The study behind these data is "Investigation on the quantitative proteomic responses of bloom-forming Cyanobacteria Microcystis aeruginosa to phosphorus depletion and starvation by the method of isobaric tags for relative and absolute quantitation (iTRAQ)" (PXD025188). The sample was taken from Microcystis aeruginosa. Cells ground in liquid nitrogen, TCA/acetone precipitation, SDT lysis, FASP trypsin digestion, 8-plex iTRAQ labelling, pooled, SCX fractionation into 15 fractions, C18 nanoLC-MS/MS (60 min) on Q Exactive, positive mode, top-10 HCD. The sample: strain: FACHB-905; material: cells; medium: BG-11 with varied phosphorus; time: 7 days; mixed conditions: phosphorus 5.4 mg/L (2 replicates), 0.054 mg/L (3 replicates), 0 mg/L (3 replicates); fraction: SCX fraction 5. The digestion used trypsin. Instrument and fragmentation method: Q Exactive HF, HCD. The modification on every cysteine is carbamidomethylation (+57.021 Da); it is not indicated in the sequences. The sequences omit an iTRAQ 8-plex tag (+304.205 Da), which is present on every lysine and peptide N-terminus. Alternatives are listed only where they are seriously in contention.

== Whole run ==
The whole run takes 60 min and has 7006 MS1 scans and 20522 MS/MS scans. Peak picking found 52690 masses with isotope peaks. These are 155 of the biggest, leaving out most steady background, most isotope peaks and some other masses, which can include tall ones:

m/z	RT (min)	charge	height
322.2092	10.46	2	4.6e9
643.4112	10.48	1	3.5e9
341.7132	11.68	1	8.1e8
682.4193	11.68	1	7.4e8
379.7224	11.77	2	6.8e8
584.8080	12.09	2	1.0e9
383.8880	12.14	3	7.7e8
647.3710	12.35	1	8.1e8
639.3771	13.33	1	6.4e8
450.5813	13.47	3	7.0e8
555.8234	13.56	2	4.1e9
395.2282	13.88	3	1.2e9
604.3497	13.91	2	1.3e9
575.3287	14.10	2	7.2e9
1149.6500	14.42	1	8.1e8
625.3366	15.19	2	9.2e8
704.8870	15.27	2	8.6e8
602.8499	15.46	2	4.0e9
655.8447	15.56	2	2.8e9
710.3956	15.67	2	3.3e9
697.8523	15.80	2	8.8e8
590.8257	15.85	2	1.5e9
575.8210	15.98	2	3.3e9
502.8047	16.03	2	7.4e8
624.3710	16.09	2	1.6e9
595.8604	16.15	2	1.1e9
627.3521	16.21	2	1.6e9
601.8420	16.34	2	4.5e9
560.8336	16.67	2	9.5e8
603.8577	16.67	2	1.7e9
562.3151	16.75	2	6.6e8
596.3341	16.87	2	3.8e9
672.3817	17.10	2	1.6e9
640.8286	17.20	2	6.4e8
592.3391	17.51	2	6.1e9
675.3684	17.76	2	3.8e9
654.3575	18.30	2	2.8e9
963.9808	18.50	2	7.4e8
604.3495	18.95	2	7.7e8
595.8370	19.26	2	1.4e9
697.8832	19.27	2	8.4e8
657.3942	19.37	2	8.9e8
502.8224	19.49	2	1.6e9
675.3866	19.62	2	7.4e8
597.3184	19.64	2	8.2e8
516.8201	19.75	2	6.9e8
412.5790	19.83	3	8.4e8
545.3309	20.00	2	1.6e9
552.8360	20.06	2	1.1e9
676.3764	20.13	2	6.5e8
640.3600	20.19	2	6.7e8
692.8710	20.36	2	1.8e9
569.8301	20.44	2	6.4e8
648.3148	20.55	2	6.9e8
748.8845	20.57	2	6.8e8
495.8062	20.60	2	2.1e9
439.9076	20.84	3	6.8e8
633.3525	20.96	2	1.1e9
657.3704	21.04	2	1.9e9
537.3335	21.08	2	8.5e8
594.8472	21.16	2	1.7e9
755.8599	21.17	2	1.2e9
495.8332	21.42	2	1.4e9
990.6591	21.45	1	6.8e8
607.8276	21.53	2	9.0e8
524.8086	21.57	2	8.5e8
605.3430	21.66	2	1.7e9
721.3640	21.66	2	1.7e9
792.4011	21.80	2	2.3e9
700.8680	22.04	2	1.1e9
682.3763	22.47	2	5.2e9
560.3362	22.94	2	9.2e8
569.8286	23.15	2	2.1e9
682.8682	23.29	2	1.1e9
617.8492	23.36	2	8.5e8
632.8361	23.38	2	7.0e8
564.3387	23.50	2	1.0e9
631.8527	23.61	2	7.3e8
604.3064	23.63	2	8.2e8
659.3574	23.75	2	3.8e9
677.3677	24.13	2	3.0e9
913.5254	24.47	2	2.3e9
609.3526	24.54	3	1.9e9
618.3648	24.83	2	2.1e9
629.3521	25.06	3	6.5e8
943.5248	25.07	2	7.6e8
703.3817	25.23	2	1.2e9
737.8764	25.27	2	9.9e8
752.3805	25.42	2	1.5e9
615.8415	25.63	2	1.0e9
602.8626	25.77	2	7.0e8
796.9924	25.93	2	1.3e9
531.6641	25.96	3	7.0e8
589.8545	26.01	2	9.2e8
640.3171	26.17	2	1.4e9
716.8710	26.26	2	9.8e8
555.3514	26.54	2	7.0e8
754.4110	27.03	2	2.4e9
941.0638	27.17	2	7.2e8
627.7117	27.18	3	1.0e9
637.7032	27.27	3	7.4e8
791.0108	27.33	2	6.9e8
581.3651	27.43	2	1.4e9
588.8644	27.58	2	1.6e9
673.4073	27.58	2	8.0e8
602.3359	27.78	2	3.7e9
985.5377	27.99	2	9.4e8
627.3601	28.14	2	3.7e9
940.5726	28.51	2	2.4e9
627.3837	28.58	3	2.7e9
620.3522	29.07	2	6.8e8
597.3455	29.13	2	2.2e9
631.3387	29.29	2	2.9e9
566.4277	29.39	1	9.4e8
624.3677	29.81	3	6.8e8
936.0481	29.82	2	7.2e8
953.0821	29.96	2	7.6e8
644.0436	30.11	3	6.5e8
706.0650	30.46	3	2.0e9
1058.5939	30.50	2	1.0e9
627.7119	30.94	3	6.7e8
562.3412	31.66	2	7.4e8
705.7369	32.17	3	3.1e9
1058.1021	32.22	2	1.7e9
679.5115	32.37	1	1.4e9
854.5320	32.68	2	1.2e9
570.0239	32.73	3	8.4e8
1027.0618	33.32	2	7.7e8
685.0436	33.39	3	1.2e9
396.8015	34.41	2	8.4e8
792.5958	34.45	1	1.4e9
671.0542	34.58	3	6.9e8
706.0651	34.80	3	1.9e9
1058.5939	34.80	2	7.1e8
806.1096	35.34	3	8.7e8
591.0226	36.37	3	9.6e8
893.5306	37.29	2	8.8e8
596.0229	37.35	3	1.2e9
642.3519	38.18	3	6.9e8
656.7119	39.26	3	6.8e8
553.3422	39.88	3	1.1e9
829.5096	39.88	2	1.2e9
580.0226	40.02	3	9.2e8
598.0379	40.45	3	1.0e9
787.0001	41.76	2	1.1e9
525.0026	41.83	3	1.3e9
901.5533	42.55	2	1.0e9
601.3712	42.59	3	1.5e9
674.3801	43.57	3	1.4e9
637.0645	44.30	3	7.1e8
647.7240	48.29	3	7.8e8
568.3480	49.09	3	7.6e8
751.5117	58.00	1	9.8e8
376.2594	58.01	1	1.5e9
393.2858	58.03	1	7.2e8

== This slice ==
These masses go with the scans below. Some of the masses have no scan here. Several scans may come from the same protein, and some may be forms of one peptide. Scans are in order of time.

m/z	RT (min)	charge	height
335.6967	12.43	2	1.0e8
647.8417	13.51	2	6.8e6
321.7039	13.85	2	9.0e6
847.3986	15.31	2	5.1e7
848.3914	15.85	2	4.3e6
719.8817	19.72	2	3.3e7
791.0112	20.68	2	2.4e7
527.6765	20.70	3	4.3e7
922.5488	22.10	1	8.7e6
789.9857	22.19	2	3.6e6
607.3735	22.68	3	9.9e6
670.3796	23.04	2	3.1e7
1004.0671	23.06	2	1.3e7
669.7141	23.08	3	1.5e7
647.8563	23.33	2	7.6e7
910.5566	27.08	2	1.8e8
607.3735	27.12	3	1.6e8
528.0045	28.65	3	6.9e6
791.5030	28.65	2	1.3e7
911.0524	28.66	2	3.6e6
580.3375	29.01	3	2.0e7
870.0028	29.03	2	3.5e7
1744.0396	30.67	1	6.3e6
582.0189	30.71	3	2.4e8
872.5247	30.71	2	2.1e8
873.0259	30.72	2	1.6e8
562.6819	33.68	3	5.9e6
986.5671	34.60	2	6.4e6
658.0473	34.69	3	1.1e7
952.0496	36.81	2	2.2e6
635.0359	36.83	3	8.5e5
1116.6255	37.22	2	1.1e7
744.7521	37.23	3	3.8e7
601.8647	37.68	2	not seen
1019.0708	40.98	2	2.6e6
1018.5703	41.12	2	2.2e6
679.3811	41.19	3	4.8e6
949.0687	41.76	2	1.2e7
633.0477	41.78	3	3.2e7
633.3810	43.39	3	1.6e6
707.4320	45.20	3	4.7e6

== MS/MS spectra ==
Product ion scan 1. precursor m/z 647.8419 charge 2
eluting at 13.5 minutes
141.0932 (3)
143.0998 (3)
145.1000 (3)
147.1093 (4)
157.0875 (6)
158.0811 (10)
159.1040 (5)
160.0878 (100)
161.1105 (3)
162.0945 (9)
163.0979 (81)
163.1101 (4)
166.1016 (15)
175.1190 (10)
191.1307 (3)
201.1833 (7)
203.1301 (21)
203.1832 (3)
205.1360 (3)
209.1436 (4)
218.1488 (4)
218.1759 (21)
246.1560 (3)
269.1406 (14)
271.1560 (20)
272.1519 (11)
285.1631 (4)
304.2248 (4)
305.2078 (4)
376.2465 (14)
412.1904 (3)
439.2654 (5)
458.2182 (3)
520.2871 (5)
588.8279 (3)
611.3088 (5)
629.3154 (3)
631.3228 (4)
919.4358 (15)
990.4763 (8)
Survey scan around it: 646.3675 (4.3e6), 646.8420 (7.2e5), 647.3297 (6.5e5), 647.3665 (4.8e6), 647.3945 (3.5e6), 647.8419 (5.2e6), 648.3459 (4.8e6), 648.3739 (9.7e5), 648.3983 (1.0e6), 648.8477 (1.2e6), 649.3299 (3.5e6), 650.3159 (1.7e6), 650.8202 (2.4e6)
Peptide call: APGGNAYGQR
Match probability: 0.60
Not ruled out: something else (0.40)
Source protein: Allophycocyanin-B (apcD, B0JUJ7), if the peptide is right
Fragment assignments:
ion	m/z
y1	175.1190
b1	376.2465
y9	919.4358

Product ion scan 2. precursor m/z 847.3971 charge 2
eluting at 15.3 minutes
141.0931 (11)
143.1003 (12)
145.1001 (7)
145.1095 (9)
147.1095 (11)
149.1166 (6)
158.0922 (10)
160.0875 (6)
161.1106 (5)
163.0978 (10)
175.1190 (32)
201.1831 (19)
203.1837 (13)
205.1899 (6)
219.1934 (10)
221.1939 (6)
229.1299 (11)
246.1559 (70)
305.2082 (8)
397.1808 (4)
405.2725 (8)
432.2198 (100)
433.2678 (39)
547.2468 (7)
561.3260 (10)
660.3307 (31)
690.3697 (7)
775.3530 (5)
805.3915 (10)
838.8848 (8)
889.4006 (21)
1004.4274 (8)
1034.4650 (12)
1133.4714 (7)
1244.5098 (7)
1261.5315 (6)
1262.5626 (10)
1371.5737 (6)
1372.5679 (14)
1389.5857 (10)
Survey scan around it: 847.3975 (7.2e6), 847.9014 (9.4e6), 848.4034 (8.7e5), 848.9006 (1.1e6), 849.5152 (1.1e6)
Peptide call: QQEDNDLDGEAR
Match probability: 0.99
Not ruled out: none in contention
Source protein: Fructose-1,6-bisphosphatase class 1 (fbp, B0JH56)
Fragment assignments:
ion	m/z
y1-NH3	158.0922
y1	175.1190
y2-NH3	229.1299
y2	246.1559
a1	405.2725
y4	432.2198
b1	433.2678
y5	547.2468
b2	561.3260
y6	660.3307
b3	690.3697
y7	775.3530
b4	805.3915
precursor-NH3++	838.8848
y8	889.4006
y9	1004.4274
b6	1034.4650
y10	1133.4714
y11-NH3	1244.5098
y11	1261.5315
b8	1262.5626

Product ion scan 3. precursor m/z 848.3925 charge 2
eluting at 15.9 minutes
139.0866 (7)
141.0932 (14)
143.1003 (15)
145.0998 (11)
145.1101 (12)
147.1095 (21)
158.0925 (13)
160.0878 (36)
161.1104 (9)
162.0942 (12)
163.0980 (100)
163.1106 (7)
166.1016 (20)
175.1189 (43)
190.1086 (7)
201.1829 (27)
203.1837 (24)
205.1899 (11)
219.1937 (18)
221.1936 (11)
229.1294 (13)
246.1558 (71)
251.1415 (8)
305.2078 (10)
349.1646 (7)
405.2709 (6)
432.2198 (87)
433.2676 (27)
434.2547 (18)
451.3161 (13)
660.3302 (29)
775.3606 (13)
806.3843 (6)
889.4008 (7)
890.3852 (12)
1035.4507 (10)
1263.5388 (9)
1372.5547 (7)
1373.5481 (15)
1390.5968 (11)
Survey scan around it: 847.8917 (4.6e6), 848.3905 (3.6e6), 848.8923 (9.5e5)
Peptide call: Q[+0.9840]QEDNDLDGEAR isolated at M+1
Match probability: 0.45
Not ruled out: QQ[+0.9840]EDNDLDGEAR isolated at M+1 (0.30); QQEDN[+0.9840]DLDGEAR isolated at M+1 (0.15)
Source protein: Fructose-1,6-bisphosphatase class 1 (fbp, B0JH56)
Fragment assignments for the first candidate:
ion	m/z
y1-NH3	158.0925
y1	175.1189
y2-NH3	229.1294
y2	246.1558
y4	432.2198
b1	434.2547
y6	660.3302
y7	775.3606
b4	806.3843
y8	889.4008
b6	1035.4507

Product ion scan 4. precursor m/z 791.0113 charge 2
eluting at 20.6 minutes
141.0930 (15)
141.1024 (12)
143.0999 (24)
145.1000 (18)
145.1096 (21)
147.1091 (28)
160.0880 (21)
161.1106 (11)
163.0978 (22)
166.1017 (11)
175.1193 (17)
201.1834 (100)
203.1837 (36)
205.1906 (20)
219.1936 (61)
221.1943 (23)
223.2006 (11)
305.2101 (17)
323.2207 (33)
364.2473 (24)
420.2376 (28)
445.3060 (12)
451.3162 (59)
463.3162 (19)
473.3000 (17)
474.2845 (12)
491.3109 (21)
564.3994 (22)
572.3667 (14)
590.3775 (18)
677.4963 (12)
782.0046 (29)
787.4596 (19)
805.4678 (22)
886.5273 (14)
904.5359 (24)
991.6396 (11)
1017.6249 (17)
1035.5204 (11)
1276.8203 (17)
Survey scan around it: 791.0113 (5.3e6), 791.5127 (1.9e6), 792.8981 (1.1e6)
Peptide call: SVVSQVILK
Match probability: 0.99
Not ruled out: none in contention
Source protein: Allophycocyanin-B (apcD, B0JUJ7)
Fragment assignments:
ion	m/z
tag ion	305.2101
a1	364.2473
y1	451.3162
a2	463.3162
b2-H2O	473.3000
b2	491.3109
y2	564.3994
b3-H2O	572.3667
b3	590.3775
precursor-H2O++	782.0046
b5-H2O	787.4596
b5	805.4678
b6-H2O	886.5273
b6	904.5359
y6	991.6396
b7	1017.6249

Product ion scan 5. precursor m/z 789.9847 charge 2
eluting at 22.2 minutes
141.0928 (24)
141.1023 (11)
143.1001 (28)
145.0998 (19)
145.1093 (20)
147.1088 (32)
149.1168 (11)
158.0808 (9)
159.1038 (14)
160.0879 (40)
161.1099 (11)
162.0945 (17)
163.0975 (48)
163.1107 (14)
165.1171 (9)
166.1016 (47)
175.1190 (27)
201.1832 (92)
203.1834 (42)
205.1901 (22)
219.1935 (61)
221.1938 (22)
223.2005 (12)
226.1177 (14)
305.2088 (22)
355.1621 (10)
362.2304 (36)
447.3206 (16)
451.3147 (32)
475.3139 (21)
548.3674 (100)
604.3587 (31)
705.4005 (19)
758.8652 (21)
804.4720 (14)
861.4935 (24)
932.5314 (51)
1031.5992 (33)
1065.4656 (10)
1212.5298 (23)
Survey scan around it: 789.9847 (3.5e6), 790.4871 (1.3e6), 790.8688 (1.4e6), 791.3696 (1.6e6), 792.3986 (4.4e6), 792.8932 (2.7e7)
Peptide call: GLETVGAVPK
Match probability: 0.99
Not ruled out: none in contention
Source protein: Imidazole glycerol phosphate synthase subunit HisH (hisH, B0JFQ9)
Fragment assignments:
ion	m/z
tag ion	305.2088
b1	362.2304
a2	447.3206
y1	451.3147
b2	475.3139
y2	548.3674
b3	604.3587
b4	705.4005
b5	804.4720
b6	861.4935
b7	932.5314
b8	1031.5992

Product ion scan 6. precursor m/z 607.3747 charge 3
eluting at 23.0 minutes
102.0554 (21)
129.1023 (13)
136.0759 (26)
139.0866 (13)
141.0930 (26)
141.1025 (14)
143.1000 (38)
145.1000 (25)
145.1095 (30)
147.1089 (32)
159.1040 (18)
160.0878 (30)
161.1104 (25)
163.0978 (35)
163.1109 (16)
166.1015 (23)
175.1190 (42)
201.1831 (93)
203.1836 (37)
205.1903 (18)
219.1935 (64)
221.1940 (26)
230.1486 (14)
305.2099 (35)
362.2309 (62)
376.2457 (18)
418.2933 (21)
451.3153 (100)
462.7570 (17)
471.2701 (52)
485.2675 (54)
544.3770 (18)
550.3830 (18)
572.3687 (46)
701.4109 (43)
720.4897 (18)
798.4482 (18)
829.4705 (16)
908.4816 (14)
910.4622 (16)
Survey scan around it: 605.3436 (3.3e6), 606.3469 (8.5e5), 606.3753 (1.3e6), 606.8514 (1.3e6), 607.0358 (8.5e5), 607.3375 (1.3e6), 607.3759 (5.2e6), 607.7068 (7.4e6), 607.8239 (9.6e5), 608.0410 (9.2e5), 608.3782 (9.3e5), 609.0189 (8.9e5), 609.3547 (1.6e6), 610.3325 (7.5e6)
Peptide call: GPIEQTGLIGVK
Match probability: 0.99
Not ruled out: none in contention
Source protein: Allophycocyanin-B (apcD, B0JUJ7)
Fragment assignments:
ion	m/z
E immonium	102.0554
tag ion	305.2099
b1	362.2309
y1	451.3153
a3	544.3770
y2	550.3830
b3	572.3687
b4	701.4109
y4	720.4897
b5	829.4705

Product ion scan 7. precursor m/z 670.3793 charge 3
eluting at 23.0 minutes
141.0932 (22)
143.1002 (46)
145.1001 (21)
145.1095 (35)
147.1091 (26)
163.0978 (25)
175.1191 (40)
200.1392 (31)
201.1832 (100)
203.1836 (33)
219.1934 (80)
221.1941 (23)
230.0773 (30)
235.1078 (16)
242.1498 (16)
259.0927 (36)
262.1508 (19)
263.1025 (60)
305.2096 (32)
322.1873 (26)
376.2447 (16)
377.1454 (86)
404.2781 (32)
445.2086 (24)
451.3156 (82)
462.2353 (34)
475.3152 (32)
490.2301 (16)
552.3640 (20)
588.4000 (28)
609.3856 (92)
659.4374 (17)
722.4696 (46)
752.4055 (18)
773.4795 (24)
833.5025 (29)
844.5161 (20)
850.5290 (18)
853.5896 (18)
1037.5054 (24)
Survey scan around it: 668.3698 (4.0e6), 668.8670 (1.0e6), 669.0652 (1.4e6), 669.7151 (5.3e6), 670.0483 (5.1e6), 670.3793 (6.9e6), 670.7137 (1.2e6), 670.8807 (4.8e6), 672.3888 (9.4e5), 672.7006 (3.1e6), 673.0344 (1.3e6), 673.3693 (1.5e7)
Peptide call: VALANAPGTGVADDK isolated at M+2
Match probability: 0.99
Not ruled out: none in contention
Source protein: Circularly permuted ATP-grasp type 2 domain-containing protein (MAE_33590, B0JM96)
Fragment assignments:
ion	m/z
tag ion	305.2096
b1	404.2781
y1	451.3156
b2	475.3152
b3	588.4000
b4	659.4374
y4	752.4055
b5	773.4795
b6	844.5161

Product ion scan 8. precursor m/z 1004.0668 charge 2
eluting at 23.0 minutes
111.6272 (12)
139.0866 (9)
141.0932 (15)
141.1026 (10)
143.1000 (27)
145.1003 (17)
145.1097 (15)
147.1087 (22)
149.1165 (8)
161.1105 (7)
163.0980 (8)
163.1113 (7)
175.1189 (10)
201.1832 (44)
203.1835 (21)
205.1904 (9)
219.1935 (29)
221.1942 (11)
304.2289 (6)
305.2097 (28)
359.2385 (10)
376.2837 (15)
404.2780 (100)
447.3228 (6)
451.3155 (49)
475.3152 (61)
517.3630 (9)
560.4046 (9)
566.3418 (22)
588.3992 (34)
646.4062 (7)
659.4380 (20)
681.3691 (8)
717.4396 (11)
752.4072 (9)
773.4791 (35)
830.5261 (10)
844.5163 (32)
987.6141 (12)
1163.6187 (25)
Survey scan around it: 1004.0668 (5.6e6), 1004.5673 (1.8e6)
Peptide call: VALANAPGTGVADDK
Match probability: 0.99
Not ruled out: none in contention
Source protein: Circularly permuted ATP-grasp type 2 domain-containing protein (MAE_33590, B0JM96)
Fragment assignments:
ion	m/z
tag ion	305.2097
a1	376.2837
b1	404.2780
a2	447.3228
y1	451.3155
b2	475.3152
a3	560.4046
y2	566.3418
b3	588.3992
b4	659.4380
y3	681.3691
y4	752.4072
b5	773.4791
b6	844.5163
y9	1163.6187

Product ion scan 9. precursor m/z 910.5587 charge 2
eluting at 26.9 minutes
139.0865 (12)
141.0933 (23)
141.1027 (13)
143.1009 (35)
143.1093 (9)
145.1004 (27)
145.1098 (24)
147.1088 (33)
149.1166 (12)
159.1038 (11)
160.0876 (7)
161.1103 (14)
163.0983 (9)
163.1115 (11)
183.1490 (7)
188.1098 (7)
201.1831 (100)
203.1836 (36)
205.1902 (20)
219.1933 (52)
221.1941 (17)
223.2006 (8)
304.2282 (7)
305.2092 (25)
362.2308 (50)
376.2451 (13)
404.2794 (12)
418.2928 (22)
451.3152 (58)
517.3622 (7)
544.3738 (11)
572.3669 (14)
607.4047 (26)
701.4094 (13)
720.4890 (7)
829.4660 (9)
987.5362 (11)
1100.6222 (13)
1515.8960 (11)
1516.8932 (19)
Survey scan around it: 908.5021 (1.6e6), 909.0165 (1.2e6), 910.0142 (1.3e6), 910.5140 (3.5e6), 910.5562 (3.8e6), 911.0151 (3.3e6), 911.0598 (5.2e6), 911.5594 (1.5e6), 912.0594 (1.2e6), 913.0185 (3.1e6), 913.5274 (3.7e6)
The same neutral mass as scan 6, at another charge, but 4 min later. Recurring here: scan 6's b1, b3, b4, b5, y1 and y4.
Peptide call: GPIEQTGLIGVK
Match probability: 0.99
Not ruled out: none in contention
Source protein: Allophycocyanin-B (apcD, B0JUJ7)
Fragment assignments:
ion	m/z
tag ion	305.2092
b1	362.2308
y1	451.3152
a3	544.3738
b3	572.3669
y3	607.4047
b4	701.4094
y4	720.4890
b5	829.4660
b7	987.5362
b8	1100.6222

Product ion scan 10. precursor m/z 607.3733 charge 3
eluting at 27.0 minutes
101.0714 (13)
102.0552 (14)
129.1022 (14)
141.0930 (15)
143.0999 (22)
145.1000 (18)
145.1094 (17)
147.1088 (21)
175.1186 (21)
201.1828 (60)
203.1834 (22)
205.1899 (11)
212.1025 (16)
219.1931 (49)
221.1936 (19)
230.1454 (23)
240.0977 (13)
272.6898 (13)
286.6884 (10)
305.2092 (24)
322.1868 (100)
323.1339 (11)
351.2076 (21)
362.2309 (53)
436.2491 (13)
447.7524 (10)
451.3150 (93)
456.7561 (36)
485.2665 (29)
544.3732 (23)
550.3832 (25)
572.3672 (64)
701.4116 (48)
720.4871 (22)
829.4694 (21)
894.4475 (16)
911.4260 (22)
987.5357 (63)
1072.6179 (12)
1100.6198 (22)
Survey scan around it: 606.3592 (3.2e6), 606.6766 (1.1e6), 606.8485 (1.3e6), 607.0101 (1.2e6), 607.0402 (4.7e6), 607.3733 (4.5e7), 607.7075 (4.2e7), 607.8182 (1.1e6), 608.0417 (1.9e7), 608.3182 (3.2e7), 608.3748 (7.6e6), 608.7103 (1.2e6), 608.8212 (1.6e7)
Same precursor as scan 6, but 4 min later. Recurring here: that scan's b1, b3, b4, b5, y1, y2 and y4.
Peptide call: GPIEQTGLIGVK
Match probability: 0.99
Not ruled out: none in contention
Source protein: Allophycocyanin-B (apcD, B0JUJ7)
Fragment assignments:
ion	m/z
Q immonium	101.0714
E immonium	102.0552
tag ion	305.2092
b1	362.2309
y1	451.3150
a3	544.3732
y2	550.3832
b3	572.3672
b4	701.4116
y4	720.4871
b5	829.4694
b7	987.5357
a8	1072.6179
b8	1100.6198

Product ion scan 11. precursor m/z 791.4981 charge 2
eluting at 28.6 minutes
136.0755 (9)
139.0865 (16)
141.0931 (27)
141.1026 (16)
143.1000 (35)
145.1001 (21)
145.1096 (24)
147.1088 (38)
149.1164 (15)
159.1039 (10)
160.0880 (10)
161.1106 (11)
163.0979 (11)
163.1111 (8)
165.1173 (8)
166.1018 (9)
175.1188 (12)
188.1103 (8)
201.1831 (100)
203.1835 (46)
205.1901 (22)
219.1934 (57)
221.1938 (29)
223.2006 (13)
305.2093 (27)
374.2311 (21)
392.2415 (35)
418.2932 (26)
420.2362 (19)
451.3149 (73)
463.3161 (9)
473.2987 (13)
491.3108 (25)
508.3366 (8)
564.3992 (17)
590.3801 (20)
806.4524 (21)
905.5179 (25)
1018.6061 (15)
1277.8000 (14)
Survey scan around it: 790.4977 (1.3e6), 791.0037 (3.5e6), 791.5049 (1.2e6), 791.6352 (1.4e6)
Against scan 4, this peptide measures about 0.97 Da heavier. Recurring here: scan 4's b2, b3, y1 and y2. Shifted by that mass: scan 4's b5 to 806.4524, b6 to 905.5179, b7 to 1018.6061.
Peptide call: SVVSQ[+0.9840]VILK
Match probability: 0.98
Not ruled out: none in contention
Source protein: Allophycocyanin-B (apcD, B0JUJ7)
Fragment assignments:
ion	m/z
tag ion	305.2093
b1	392.2415
y1	451.3149
a2	463.3161
b2-H2O	473.2987
b2	491.3108
y2	564.3992
b3	590.3801
b5	806.4524
b6	905.5179
b7	1018.6061

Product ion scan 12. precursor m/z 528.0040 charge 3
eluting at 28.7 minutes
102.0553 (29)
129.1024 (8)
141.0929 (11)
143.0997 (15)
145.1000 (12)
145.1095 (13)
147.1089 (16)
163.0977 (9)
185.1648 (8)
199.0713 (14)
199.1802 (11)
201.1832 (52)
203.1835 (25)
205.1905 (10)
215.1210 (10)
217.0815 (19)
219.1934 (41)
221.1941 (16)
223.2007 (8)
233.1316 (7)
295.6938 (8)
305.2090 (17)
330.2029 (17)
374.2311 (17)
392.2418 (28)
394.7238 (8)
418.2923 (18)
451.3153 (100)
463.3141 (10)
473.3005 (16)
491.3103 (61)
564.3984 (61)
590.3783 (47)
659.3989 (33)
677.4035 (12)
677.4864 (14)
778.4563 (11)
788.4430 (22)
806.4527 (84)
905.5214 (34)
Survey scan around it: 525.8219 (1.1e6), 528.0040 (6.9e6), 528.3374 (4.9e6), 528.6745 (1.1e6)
Same neutral mass as scan 11, in a different charge state and at about the same time. Shared peaks include that scan's b1, b2, b3, b5, b6, y1 and y2.
Peptide call: SVVSQ[+0.9840]VILK
Match probability: 0.99
Not ruled out: none in contention
Source protein: Allophycocyanin-B (apcD, B0JUJ7)
Fragment assignments:
ion	m/z
int(SQ[+0.9840]-H2O)	199.0713
int(SQ[+0.9840])	217.0815
tag ion	305.2090
b1	392.2418
y1	451.3153
a2	463.3141
b2-H2O	473.3005
b2	491.3103
y2	564.3984
b3	590.3783
b4-H2O	659.3989
b4	677.4035
y3	677.4864
a5	778.4563
b5-H2O	788.4430
b5	806.4527
b6	905.5214

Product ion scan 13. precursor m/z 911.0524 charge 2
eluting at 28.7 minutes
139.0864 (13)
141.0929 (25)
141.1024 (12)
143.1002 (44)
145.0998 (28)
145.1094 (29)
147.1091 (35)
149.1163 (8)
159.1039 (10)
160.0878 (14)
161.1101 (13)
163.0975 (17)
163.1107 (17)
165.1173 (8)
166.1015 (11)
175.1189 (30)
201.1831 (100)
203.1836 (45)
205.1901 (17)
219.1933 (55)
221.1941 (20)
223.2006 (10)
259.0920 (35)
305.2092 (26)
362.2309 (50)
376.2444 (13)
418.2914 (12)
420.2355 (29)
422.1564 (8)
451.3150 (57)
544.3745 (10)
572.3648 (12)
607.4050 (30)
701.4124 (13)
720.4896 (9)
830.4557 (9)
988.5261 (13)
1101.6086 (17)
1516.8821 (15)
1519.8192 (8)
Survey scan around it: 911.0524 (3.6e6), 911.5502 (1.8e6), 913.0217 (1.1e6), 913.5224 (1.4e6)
Compared with scan 9, this peptide measures about 0.99 Da heavier. The peaks in common include scan 9's b1, b3, b4, y1, y3 and y4. Moved by the same mass: that scan's b5 to 830.4557, b7 to 988.5261, b8 to 1101.6086.
Peptide call: GPIEQ[+0.9840]TGLIGVK
Match probability: 0.99
Not ruled out: none in contention
Source protein: Allophycocyanin-B (apcD, B0JUJ7)
Fragment assignments:
ion	m/z
tag ion	305.2092
b1	362.2309
y1	451.3150
a3	544.3745
b3	572.3648
y3	607.4050
b4	701.4124
y4	720.4896
b5	830.4557
b7	988.5261
b8	1101.6086

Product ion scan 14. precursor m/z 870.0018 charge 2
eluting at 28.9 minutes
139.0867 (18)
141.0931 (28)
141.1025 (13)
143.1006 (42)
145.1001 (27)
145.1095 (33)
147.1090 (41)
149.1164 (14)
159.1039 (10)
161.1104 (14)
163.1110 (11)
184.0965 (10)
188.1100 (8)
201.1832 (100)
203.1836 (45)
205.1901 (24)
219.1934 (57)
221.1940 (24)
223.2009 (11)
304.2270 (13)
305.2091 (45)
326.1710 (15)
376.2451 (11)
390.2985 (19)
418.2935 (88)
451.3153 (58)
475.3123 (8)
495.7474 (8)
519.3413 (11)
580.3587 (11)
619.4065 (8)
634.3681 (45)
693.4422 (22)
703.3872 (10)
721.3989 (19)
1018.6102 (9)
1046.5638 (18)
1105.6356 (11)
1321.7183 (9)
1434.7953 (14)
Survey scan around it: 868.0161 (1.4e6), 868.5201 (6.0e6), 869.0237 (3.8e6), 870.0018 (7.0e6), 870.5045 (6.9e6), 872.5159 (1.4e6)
Peptide call: ITDSPLDLEK
Match probability: 0.99
Not ruled out: none in contention
Source protein: Imidazole glycerol phosphate synthase subunit HisH (hisH, B0JFQ9)
Fragment assignments:
ion	m/z
tag ion	305.2091
int(PLD)	326.1710
a1	390.2985
b1	418.2935
y1	451.3153
b2	519.3413
y2	580.3587
b3	634.3681
y3	693.4422
b4-H2O	703.3872
b4	721.3989
y6	1018.6102
b7	1046.5638
y7	1105.6356
y9	1321.7183

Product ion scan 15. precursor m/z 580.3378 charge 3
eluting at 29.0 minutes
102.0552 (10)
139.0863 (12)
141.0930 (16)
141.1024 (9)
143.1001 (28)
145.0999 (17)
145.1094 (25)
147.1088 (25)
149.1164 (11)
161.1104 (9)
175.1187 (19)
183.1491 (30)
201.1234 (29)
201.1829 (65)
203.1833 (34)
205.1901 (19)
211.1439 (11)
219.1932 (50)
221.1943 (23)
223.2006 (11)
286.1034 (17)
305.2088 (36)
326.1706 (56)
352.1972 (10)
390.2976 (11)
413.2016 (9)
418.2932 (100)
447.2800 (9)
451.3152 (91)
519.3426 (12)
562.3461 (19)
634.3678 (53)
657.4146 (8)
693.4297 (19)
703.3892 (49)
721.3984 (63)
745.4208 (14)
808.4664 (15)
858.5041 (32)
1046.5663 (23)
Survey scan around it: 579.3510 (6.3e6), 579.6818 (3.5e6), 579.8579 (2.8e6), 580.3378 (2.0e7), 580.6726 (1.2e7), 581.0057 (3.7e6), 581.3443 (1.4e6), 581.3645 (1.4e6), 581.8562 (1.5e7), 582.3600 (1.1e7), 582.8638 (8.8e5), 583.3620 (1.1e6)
Same neutral mass as scan 14, in a different charge state and at about the same time. The peaks in common include that scan's b1, b2, b3, b4, b7 and y1.
Peptide call: ITDSPLDLEK
Match probability: 0.99
Not ruled out: none in contention
Source protein: Imidazole glycerol phosphate synthase subunit HisH (hisH, B0JFQ9)
Fragment assignments:
ion	m/z
E immonium	102.0552
tag ion	305.2088
int(PLD)	326.1706
a1	390.2976
int(DSPL)	413.2016
b1	418.2932
y1	451.3152
b2	519.3426
y2-H2O	562.3461
b3	634.3678
b4-H2O	703.3892
b4	721.3984
y4	808.4664
b7	1046.5663

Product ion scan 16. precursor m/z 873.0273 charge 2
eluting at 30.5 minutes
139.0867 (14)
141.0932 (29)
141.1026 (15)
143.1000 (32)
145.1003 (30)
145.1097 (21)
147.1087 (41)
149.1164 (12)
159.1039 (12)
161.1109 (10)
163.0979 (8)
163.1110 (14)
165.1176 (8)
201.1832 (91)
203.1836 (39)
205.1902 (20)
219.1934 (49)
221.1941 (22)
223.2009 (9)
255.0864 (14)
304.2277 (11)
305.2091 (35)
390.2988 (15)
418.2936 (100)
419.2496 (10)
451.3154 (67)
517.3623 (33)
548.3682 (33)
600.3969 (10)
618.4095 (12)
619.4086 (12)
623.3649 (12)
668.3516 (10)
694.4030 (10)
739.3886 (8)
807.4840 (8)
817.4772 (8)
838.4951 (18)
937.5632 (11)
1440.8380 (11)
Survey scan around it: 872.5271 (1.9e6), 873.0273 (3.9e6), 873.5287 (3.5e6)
Peptide call: LVTYGVLAGDK isolated at M+1
Match probability: 0.99
Not ruled out: none in contention
Source protein: Allophycocyanin-B (apcD, B0JUJ7)
Fragment assignments:
ion	m/z
tag ion	305.2091
a1	390.2988
b1	418.2936
y1	451.3154
b2	517.3623
b3-H2O	600.3969
b3	618.4095
b3 M+1	619.4086
y3	623.3649
y4	694.4030
y5	807.4840
b5	838.4951
b6	937.5632

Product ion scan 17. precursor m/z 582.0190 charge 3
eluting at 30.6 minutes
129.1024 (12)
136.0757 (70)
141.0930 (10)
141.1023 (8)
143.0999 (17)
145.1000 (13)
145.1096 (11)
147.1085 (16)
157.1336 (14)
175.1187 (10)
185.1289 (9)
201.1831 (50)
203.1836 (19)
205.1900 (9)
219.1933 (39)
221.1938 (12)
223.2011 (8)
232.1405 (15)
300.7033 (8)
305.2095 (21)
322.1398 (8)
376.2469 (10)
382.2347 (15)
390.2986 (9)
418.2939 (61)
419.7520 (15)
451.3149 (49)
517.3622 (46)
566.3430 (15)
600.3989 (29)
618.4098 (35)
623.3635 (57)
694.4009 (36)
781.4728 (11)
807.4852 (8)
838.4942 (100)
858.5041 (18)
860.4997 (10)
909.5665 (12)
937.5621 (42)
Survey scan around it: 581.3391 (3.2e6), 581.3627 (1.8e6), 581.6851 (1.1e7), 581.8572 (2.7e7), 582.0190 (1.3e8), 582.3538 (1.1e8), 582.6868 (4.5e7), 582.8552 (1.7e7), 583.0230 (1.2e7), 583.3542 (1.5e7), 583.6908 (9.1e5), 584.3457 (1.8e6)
Peptide call: LVTYGVLAGDK
Match probability: 0.99
Not ruled out: none in contention
Source protein: Allophycocyanin-B (apcD, B0JUJ7)
Fragment assignments:
ion	m/z
Y immonium	136.0757
int(LA-CO)	157.1336
int(LA)	185.1289
tag ion	305.2095
int(TYG)	322.1398
a1	390.2986
b1	418.2939
y1	451.3149
b2	517.3622
y2	566.3430
b3-H2O	600.3989
b3	618.4098
y3	623.3635
y4	694.4009
b4	781.4728
y5	807.4852
b5	838.4942
a6	909.5665
b6	937.5621

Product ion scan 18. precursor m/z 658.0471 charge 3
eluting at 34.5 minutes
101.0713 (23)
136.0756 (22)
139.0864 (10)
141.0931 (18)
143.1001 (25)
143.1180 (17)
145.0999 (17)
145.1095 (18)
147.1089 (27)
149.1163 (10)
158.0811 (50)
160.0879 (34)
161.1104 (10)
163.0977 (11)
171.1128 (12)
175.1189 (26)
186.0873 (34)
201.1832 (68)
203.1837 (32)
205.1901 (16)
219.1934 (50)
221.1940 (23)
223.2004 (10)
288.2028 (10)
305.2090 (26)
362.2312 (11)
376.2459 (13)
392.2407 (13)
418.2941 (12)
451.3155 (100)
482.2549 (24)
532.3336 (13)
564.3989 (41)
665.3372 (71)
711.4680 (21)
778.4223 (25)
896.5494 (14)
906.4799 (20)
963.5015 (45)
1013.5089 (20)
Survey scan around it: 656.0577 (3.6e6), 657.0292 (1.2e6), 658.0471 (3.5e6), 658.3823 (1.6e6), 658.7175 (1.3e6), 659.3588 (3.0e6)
Peptide call: SSGELQGIGQFLK
Match probability: 0.99
Not ruled out: none in contention
Source protein: Allophycocyanin-B (apcD, B0JUJ7)
Fragment assignments:
ion	m/z
Q immonium	101.0713
tag ion	305.2090
b1	392.2407
y1	451.3155
y2	564.3989
b4	665.3372
y3	711.4680
b5	778.4223
y5	896.5494
b6	906.4799
b7	963.5015

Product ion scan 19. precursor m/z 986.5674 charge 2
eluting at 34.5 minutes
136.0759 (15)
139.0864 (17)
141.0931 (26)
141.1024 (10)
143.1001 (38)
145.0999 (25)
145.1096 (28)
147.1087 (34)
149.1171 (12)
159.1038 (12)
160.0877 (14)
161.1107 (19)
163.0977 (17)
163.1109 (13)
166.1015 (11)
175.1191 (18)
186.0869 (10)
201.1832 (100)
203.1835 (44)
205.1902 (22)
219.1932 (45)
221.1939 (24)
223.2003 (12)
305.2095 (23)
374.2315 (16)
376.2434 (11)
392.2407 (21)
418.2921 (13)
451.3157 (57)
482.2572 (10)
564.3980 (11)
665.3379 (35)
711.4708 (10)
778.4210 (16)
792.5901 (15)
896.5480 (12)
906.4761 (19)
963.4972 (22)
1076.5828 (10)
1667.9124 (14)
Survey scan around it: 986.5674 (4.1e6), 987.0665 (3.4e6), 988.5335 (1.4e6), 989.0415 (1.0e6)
Same neutral mass as scan 18, at another charge and at about the same time. Recurring here: that scan's b4, b5, b6, b7, y1, y2, y3 and y5.
Peptide call: SSGELQGIGQFLK
Match probability: 0.99
Not ruled out: none in contention
Source protein: Allophycocyanin-B (apcD, B0JUJ7)
Fragment assignments:
ion	m/z
tag ion	305.2095
b1	392.2407
y1	451.3157
y2	564.3980
b4	665.3379
y3	711.4708
b5	778.4210
y5	896.5480
b6	906.4761
b7	963.4972
b8	1076.5828

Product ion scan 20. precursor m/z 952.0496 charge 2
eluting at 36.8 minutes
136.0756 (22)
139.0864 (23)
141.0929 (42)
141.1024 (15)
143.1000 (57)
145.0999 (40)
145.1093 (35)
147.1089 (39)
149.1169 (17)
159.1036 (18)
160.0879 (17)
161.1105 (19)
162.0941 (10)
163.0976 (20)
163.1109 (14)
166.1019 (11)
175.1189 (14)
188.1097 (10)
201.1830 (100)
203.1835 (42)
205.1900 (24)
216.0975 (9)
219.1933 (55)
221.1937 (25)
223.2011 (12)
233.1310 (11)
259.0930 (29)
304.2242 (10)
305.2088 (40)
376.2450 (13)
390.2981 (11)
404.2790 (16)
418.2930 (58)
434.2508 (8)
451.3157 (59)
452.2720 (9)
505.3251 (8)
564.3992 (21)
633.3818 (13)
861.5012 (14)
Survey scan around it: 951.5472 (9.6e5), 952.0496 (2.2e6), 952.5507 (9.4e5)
Peptide call: ISQIDSLYDLK
Match probability: 0.99
Not ruled out: none in contention
Source protein: Uncharacterized protein (MAE_06660, B0JPH7)
Fragment assignments:
ion	m/z
Y immonium	136.0756
tag ion	305.2088
a1	390.2981
b1	418.2930
y1	451.3157
b2	505.3251
y2	564.3992
b3	633.3818
b5	861.5012

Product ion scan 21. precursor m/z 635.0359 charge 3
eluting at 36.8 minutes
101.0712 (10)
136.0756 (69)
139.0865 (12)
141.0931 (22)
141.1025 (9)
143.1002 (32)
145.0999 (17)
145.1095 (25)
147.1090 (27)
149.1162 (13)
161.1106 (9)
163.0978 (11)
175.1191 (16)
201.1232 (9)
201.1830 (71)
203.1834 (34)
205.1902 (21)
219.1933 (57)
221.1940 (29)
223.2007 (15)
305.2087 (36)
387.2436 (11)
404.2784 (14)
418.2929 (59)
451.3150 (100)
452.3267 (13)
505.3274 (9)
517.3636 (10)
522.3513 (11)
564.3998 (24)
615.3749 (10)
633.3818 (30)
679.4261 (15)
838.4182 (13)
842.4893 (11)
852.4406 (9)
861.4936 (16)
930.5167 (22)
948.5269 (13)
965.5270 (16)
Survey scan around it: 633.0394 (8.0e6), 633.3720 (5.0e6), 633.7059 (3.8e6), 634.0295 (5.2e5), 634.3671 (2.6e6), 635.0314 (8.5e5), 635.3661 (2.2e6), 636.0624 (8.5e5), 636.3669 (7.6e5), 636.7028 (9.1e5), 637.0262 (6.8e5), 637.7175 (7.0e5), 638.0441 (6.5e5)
Same neutral mass as scan 20, in a different charge state and at about the same time. Shared peaks include scan 20's b1, b2, b3, b5, y1 and y2.
Peptide call: ISQIDSLYDLK
Match probability: 0.99
Not ruled out: none in contention
Source protein: Uncharacterized protein (MAE_06660, B0JPH7)
Fragment assignments:
ion	m/z
Q immonium	101.0712
Y immonium	136.0756
tag ion	305.2087
b1	418.2929
y1	451.3150
b2	505.3274
y2	564.3998
b3-H2O	615.3749
b3	633.3818
y3	679.4261
y4	842.4893
b5	861.4936
b6-H2O	930.5167
b6	948.5269

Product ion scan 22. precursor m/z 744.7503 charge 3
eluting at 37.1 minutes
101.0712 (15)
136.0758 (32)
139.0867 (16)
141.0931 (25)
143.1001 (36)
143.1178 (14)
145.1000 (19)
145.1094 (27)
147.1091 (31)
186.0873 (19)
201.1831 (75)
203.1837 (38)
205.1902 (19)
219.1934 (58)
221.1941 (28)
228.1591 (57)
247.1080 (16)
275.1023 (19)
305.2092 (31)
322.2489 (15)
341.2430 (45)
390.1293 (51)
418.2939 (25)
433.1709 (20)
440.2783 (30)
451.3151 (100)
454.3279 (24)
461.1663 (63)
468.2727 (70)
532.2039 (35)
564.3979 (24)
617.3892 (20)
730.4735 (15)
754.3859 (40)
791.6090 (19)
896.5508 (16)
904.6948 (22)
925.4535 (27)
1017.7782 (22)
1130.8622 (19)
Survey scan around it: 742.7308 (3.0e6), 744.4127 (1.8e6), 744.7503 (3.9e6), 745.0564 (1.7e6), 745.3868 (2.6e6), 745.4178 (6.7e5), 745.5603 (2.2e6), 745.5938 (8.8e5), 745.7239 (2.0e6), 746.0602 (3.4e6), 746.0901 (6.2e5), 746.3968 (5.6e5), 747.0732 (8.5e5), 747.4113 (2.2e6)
Compared with scan 19, the neutral mass is about 260.11 Da heavier. Recurring here: scan 19's y1, y2 and y5. Moved by the same mass: that scan's b4 to 925.4535 (b6 here).
Peptide call: YPSSGELQGIGQFLK
Match probability: 0.90
Not ruled out: none in contention
Source protein: Allophycocyanin-B (apcD, B0JUJ7)
Fragment assignments:
ion	m/z
Q immonium	101.0712
Y immonium	136.0758
tag ion	305.2092
a1	440.2783
y1	451.3151
b1	468.2727
y2	564.3979
y5	896.5508
b6	925.4535

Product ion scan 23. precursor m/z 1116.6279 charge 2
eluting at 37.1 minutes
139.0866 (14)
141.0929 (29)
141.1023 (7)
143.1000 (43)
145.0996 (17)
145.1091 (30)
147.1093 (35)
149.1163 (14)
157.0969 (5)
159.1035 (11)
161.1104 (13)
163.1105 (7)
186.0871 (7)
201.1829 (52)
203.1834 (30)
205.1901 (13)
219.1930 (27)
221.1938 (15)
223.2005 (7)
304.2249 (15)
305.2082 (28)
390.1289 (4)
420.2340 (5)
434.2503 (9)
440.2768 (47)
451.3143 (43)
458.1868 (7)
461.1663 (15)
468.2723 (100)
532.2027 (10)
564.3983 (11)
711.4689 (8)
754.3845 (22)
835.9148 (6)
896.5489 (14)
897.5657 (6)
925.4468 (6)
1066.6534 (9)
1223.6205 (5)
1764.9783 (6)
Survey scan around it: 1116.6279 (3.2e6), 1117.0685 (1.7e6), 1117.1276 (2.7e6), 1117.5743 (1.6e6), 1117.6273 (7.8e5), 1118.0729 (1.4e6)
Same neutral mass as scan 22, in a different charge state and at about the same time. Recurring here: scan 22's b1, b6, y1, y2 and y5.
Peptide call: YPSSGELQGIGQFLK
Match probability: 0.99
Not ruled out: none in contention
Source protein: Allophycocyanin-B (apcD, B0JUJ7)
Fragment assignments:
ion	m/z
a1	440.2768
y1	451.3143
int(PSSGE)	458.1868
b1	468.2723
y2	564.3983
y3	711.4689
y5	896.5489
b6	925.4468
y7	1066.6534
b9	1223.6205
y14	1764.9783

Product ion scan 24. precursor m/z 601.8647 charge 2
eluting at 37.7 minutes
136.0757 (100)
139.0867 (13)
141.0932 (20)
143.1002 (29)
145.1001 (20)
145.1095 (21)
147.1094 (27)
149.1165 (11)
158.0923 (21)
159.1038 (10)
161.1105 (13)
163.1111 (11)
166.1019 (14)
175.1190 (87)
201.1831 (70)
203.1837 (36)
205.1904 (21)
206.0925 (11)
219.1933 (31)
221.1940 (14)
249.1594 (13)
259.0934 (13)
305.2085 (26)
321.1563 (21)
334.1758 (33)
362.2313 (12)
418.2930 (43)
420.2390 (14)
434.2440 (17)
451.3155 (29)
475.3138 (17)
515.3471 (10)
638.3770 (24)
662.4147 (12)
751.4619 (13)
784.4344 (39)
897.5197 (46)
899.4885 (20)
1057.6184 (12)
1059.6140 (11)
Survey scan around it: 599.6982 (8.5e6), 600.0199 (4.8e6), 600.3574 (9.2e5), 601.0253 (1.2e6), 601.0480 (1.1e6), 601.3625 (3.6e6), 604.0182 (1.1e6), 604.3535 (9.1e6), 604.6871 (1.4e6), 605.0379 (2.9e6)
Peptide call: LGYLLYR isolated at M+1
Match probability: 0.95
Not ruled out: none in contention
Source protein: PPM-type phosphatase domain-containing protein (MAE_18620, B0JWK4)
Fragment assignments:
ion	m/z
Y immonium	136.0757
y1-NH3	158.0923
y1	175.1190
tag ion	305.2085
y2-NH3	321.1563
int(GYL)	334.1758
b1	418.2930
y3-NH3	434.2440
b2	475.3138
b3	638.3770
b4	751.4619
y6	784.4344

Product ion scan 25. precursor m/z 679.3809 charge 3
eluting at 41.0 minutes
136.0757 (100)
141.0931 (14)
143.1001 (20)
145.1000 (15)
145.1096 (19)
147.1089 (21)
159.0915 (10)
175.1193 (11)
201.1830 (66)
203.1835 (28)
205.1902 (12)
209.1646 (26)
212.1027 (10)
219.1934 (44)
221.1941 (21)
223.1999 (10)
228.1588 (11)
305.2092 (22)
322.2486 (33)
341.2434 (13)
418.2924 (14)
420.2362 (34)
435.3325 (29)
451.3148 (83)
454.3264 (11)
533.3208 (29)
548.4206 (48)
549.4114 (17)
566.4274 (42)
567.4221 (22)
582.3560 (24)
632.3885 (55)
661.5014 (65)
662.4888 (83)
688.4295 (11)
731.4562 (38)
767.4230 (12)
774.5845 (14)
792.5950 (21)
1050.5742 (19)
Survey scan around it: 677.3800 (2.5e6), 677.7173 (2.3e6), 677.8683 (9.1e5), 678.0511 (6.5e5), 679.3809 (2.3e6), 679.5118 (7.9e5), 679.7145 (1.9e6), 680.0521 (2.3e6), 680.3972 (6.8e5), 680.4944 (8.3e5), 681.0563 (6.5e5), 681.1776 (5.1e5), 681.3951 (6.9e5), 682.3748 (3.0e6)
Peptide call: DLVVFDGYLQMK
Match probability: 0.99
Not ruled out: none in contention
Source protein: Circularly permuted ATP-grasp type 2 domain-containing protein (MAE_33590, B0JM96)
Fragment assignments:
ion	m/z
Y immonium	136.0757
tag ion	305.2092
b1	420.2362
y1	451.3148
b2	533.3208
y2	582.3560
b3	632.3885
b4	731.4562
b7	1050.5742

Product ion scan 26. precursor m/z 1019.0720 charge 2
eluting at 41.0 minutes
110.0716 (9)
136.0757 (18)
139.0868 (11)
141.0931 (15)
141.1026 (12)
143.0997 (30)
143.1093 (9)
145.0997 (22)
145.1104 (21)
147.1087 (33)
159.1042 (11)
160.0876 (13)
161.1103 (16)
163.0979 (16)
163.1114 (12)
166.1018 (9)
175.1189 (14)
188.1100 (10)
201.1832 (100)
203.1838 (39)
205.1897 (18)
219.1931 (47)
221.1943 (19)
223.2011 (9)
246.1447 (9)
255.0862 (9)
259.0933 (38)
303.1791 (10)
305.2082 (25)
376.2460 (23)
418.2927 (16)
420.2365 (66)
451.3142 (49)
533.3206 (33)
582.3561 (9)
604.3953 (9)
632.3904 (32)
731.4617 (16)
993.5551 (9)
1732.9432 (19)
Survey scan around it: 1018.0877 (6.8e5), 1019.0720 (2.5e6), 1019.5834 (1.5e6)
Peptide call: DLVVFDGYLQMK isolated at M+1
Match probability: 0.99
Not ruled out: none in contention
Source protein: Circularly permuted ATP-grasp type 2 domain-containing protein (MAE_33590, B0JM96)
Fragment assignments:
ion	m/z
Y immonium	136.0757
b1	420.2365
y1	451.3142
b2	533.3206
y2	582.3561
a3	604.3953
b3	632.3904
b4	731.4617
b6	993.5551

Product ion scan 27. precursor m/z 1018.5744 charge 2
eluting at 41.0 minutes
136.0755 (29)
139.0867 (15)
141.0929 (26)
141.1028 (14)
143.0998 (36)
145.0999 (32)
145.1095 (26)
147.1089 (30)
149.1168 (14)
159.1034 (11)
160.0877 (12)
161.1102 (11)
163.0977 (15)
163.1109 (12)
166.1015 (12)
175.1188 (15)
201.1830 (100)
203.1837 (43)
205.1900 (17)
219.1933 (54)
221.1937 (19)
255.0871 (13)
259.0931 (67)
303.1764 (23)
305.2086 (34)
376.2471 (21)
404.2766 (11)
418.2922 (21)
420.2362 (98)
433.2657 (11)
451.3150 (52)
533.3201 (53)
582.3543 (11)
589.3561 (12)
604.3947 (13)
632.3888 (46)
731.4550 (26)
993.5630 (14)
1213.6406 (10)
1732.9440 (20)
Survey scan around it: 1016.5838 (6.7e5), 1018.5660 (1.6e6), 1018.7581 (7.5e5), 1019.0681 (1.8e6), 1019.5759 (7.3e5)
Same neutral mass as scan 25, at another charge and at about the same time. The peaks in common include that scan's b1, b2, b3, b4, y1 and y2.
Peptide call: DLVVFDGYLQMK
Match probability: 0.90
Not ruled out: none in contention
Source protein: Circularly permuted ATP-grasp type 2 domain-containing protein (MAE_33590, B0JM96)
Fragment assignments:
ion	m/z
Y immonium	136.0755
tag ion	305.2086
b1	420.2362
y1	451.3150
b2	533.3201
y2	582.3543
a3	604.3947
b3	632.3888
b4	731.4550
b8	1213.6406

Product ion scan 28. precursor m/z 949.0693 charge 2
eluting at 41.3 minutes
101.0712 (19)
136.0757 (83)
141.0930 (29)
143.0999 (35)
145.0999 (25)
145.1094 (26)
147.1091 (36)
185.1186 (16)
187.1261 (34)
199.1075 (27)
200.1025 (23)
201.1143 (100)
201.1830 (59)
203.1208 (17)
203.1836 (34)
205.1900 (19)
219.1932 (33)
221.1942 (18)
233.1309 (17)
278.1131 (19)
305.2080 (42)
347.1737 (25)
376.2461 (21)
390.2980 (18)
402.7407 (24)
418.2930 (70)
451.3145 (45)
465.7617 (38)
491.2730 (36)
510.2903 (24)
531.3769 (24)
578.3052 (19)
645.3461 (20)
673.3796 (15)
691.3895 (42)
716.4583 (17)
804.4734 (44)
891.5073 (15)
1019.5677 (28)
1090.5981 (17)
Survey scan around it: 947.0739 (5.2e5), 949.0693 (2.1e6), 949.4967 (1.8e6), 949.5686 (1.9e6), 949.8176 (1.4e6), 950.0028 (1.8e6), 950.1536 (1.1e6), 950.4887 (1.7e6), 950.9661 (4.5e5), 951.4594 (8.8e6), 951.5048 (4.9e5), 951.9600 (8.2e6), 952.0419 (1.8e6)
Peptide call: none found

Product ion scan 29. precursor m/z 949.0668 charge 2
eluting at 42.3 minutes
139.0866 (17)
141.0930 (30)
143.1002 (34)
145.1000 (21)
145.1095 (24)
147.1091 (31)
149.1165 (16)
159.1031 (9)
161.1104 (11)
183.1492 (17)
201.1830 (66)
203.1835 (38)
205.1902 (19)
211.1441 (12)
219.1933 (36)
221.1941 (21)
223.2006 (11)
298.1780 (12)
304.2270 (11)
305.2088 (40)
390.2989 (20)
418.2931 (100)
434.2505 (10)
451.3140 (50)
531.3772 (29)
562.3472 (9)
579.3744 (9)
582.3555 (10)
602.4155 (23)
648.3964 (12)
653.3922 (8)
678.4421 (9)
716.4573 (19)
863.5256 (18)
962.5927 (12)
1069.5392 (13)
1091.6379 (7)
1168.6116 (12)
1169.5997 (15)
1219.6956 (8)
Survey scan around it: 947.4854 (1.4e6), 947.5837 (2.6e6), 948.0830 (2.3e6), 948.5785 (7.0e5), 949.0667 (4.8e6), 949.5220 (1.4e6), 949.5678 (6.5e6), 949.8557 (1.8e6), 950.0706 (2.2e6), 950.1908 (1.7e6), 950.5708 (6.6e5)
Peptide call: ILANFVQ[+0.9840]QVQK
Match probability: 0.95
Not ruled out: none in contention
Source protein: Imidazole glycerol phosphate synthase subunit HisH (hisH, B0JFQ9)
Fragment assignments:
ion	m/z
tag ion	305.2088
a1	390.2989
b1	418.2931
y1	451.3140
b2	531.3772
y2-NH3	562.3472
y2	579.3744
b3	602.4155
y3	678.4421
b4	716.4573
b5	863.5256
b6	962.5927
b7	1091.6379
b8	1219.6956

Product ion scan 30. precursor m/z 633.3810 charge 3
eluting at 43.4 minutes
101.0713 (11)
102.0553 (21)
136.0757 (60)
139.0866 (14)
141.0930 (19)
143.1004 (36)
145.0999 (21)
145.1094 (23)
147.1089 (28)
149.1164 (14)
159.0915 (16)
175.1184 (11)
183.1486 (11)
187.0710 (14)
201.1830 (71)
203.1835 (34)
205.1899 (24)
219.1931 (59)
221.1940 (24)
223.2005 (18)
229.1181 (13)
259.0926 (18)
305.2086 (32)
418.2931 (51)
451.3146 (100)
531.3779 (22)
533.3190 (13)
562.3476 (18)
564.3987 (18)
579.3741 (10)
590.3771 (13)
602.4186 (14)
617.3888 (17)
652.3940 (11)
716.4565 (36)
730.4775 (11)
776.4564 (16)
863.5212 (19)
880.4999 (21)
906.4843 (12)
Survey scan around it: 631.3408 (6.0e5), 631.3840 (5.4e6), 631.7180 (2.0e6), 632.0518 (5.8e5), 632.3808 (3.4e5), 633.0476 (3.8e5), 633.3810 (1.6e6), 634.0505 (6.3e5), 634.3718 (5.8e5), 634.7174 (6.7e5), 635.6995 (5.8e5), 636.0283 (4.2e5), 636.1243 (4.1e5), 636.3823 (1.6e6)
Peptide call: ILANFVQ[+0.9840]QVQK isolated at M+1
Match probability: 0.55
Not ruled out: ILANFVQQ[+0.9840]VQK isolated at M+1 (0.35)
Source protein: Imidazole glycerol phosphate synthase subunit HisH (hisH, B0JFQ9)
Fragment assignments for the first candidate:
ion	m/z
Q immonium	101.0713
tag ion	305.2086
b1	418.2931
y1	451.3146
b2	531.3779
y2-NH3	562.3476
y2	579.3741
b3	602.4186
b4	716.4565
b5	863.5212

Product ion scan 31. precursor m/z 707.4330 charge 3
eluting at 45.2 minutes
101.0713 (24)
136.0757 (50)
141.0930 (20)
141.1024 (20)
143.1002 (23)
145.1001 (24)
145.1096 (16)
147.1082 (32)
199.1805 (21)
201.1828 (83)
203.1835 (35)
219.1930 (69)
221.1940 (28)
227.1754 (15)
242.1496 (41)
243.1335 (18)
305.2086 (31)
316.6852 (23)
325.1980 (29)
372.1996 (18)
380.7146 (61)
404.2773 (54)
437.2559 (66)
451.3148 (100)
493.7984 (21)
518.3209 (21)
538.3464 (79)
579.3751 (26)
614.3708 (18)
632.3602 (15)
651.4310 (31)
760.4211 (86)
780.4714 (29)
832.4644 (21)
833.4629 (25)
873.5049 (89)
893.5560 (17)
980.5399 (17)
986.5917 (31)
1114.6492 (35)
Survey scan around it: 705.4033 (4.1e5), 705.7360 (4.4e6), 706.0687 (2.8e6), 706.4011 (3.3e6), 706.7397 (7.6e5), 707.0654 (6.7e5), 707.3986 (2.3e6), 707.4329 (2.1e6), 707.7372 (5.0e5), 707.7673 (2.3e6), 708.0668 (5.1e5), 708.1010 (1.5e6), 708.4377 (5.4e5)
Peptide call: VNNQLLQLLELSK
Match probability: 0.99
Not ruled out: none in contention
Source protein: PPM-type phosphatase domain-containing protein (MAE_18620, B0JWK4)
Fragment assignments:
ion	m/z
Q immonium	101.0713
int(LL-CO)	199.1805
int(LL)	227.1754
int(QL)	242.1496
int(LE)	243.1335
tag ion	305.2086
b1	404.2773
y1	451.3148
b2	518.3209
y2	538.3464
b3	632.3602
y3	651.4310
b4	760.4211
y4	780.4714
b5	873.5049
y5	893.5560
b6	986.5917
b7	1114.6492

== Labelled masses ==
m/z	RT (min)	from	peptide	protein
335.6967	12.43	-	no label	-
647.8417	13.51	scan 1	APGGNAYGQR (uncertain)	apcD, if the peptide is right
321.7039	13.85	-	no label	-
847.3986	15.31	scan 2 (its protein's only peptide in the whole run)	QQEDNDLDGEAR	fbp (rests on one peptide)
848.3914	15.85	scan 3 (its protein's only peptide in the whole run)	Q[+0.9840]QEDNDLDGEAR isolated at M+1 (uncertain)	fbp (rests on one peptide)
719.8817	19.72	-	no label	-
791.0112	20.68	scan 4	SVVSQVILK	apcD
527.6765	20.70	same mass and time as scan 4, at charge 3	SVVSQVILK	apcD
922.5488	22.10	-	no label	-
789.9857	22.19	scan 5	GLETVGAVPK	hisH
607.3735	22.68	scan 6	GPIEQTGLIGVK	apcD
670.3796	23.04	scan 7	VALANAPGTGVADDK isolated at M+2	Circularly permuted ATP-grasp type 2 domain-containing protein (B0JM96)
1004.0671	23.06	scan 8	VALANAPGTGVADDK	Circularly permuted ATP-grasp type 2 domain-containing protein (B0JM96)
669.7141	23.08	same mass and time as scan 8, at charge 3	VALANAPGTGVADDK	Circularly permuted ATP-grasp type 2 domain-containing protein (B0JM96)
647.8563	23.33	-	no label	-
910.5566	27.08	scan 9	GPIEQTGLIGVK	apcD
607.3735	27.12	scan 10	GPIEQTGLIGVK	apcD
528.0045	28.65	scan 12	SVVSQ[+0.9840]VILK	apcD
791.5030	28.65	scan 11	SVVSQ[+0.9840]VILK	apcD
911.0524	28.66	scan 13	GPIEQ[+0.9840]TGLIGVK	apcD
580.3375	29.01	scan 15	ITDSPLDLEK	hisH
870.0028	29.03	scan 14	ITDSPLDLEK	hisH
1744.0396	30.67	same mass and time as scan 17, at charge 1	LVTYGVLAGDK	apcD
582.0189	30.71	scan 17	LVTYGVLAGDK	apcD
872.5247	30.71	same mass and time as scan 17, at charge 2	LVTYGVLAGDK	apcD
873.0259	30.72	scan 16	LVTYGVLAGDK isolated at M+1	apcD
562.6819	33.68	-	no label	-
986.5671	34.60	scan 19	SSGELQGIGQFLK	apcD
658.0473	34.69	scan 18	SSGELQGIGQFLK	apcD
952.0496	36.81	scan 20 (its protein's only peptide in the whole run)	ISQIDSLYDLK	Uncharacterized protein (B0JPH7) (rests on one peptide)
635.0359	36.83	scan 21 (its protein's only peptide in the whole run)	ISQIDSLYDLK	Uncharacterized protein (B0JPH7) (rests on one peptide)
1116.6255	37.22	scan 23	YPSSGELQGIGQFLK	apcD
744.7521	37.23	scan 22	YPSSGELQGIGQFLK	apcD
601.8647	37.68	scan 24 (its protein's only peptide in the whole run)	LGYLLYR isolated at M+1	PPM-type phosphatase domain-containing protein (B0JWK4) (rests on one peptide)
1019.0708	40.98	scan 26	DLVVFDGYLQMK isolated at M+1	Circularly permuted ATP-grasp type 2 domain-containing protein (B0JM96)
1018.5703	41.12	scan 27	DLVVFDGYLQMK	Circularly permuted ATP-grasp type 2 domain-containing protein (B0JM96)
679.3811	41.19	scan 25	DLVVFDGYLQMK	Circularly permuted ATP-grasp type 2 domain-containing protein (B0JM96)
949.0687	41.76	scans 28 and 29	ILANFVQ[+0.9840]QVQK	hisH
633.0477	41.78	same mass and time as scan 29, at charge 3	ILANFVQ[+0.9840]QVQK	hisH
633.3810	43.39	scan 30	ILANFVQ[+0.9840]QVQK isolated at M+1 (uncertain)	hisH
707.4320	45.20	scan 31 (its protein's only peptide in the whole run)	VNNQLLQLLELSK	PPM-type phosphatase domain-containing protein (B0JWK4) (rests on one peptide)

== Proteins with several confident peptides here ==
- Scans 4, 6, 9, 10, 11, 12, 13, 16, 17, 18, 19, 22 and 23: 5 peptides of Allophycocyanin-B (apcD, B0JUJ7). These scans cover residues 2-10, 17-31 and 91-113 of its 161 residues. Scan 1 may belong here too.
- Scans 5, 14, 15, 29 and 30: 3 peptides of Imidazole glycerol phosphate synthase subunit HisH (hisH, B0JFQ9). These scans cover residues 20-39 and 197-207 of its 212 residues.
- Scans 7, 8, 25, 26 and 27: 2 peptides of Circularly permuted ATP-grasp type 2 domain-containing protein (MAE_33590, B0JM96). These scans cover residues 268-279 and 324-338 of its 492 residues.
- Scans 24 and 31: 2 peptides of PPM-type phosphatase domain-containing protein (MAE_18620, B0JWK4). These scans cover residues 184-196 and 420-426 of its 668 residues.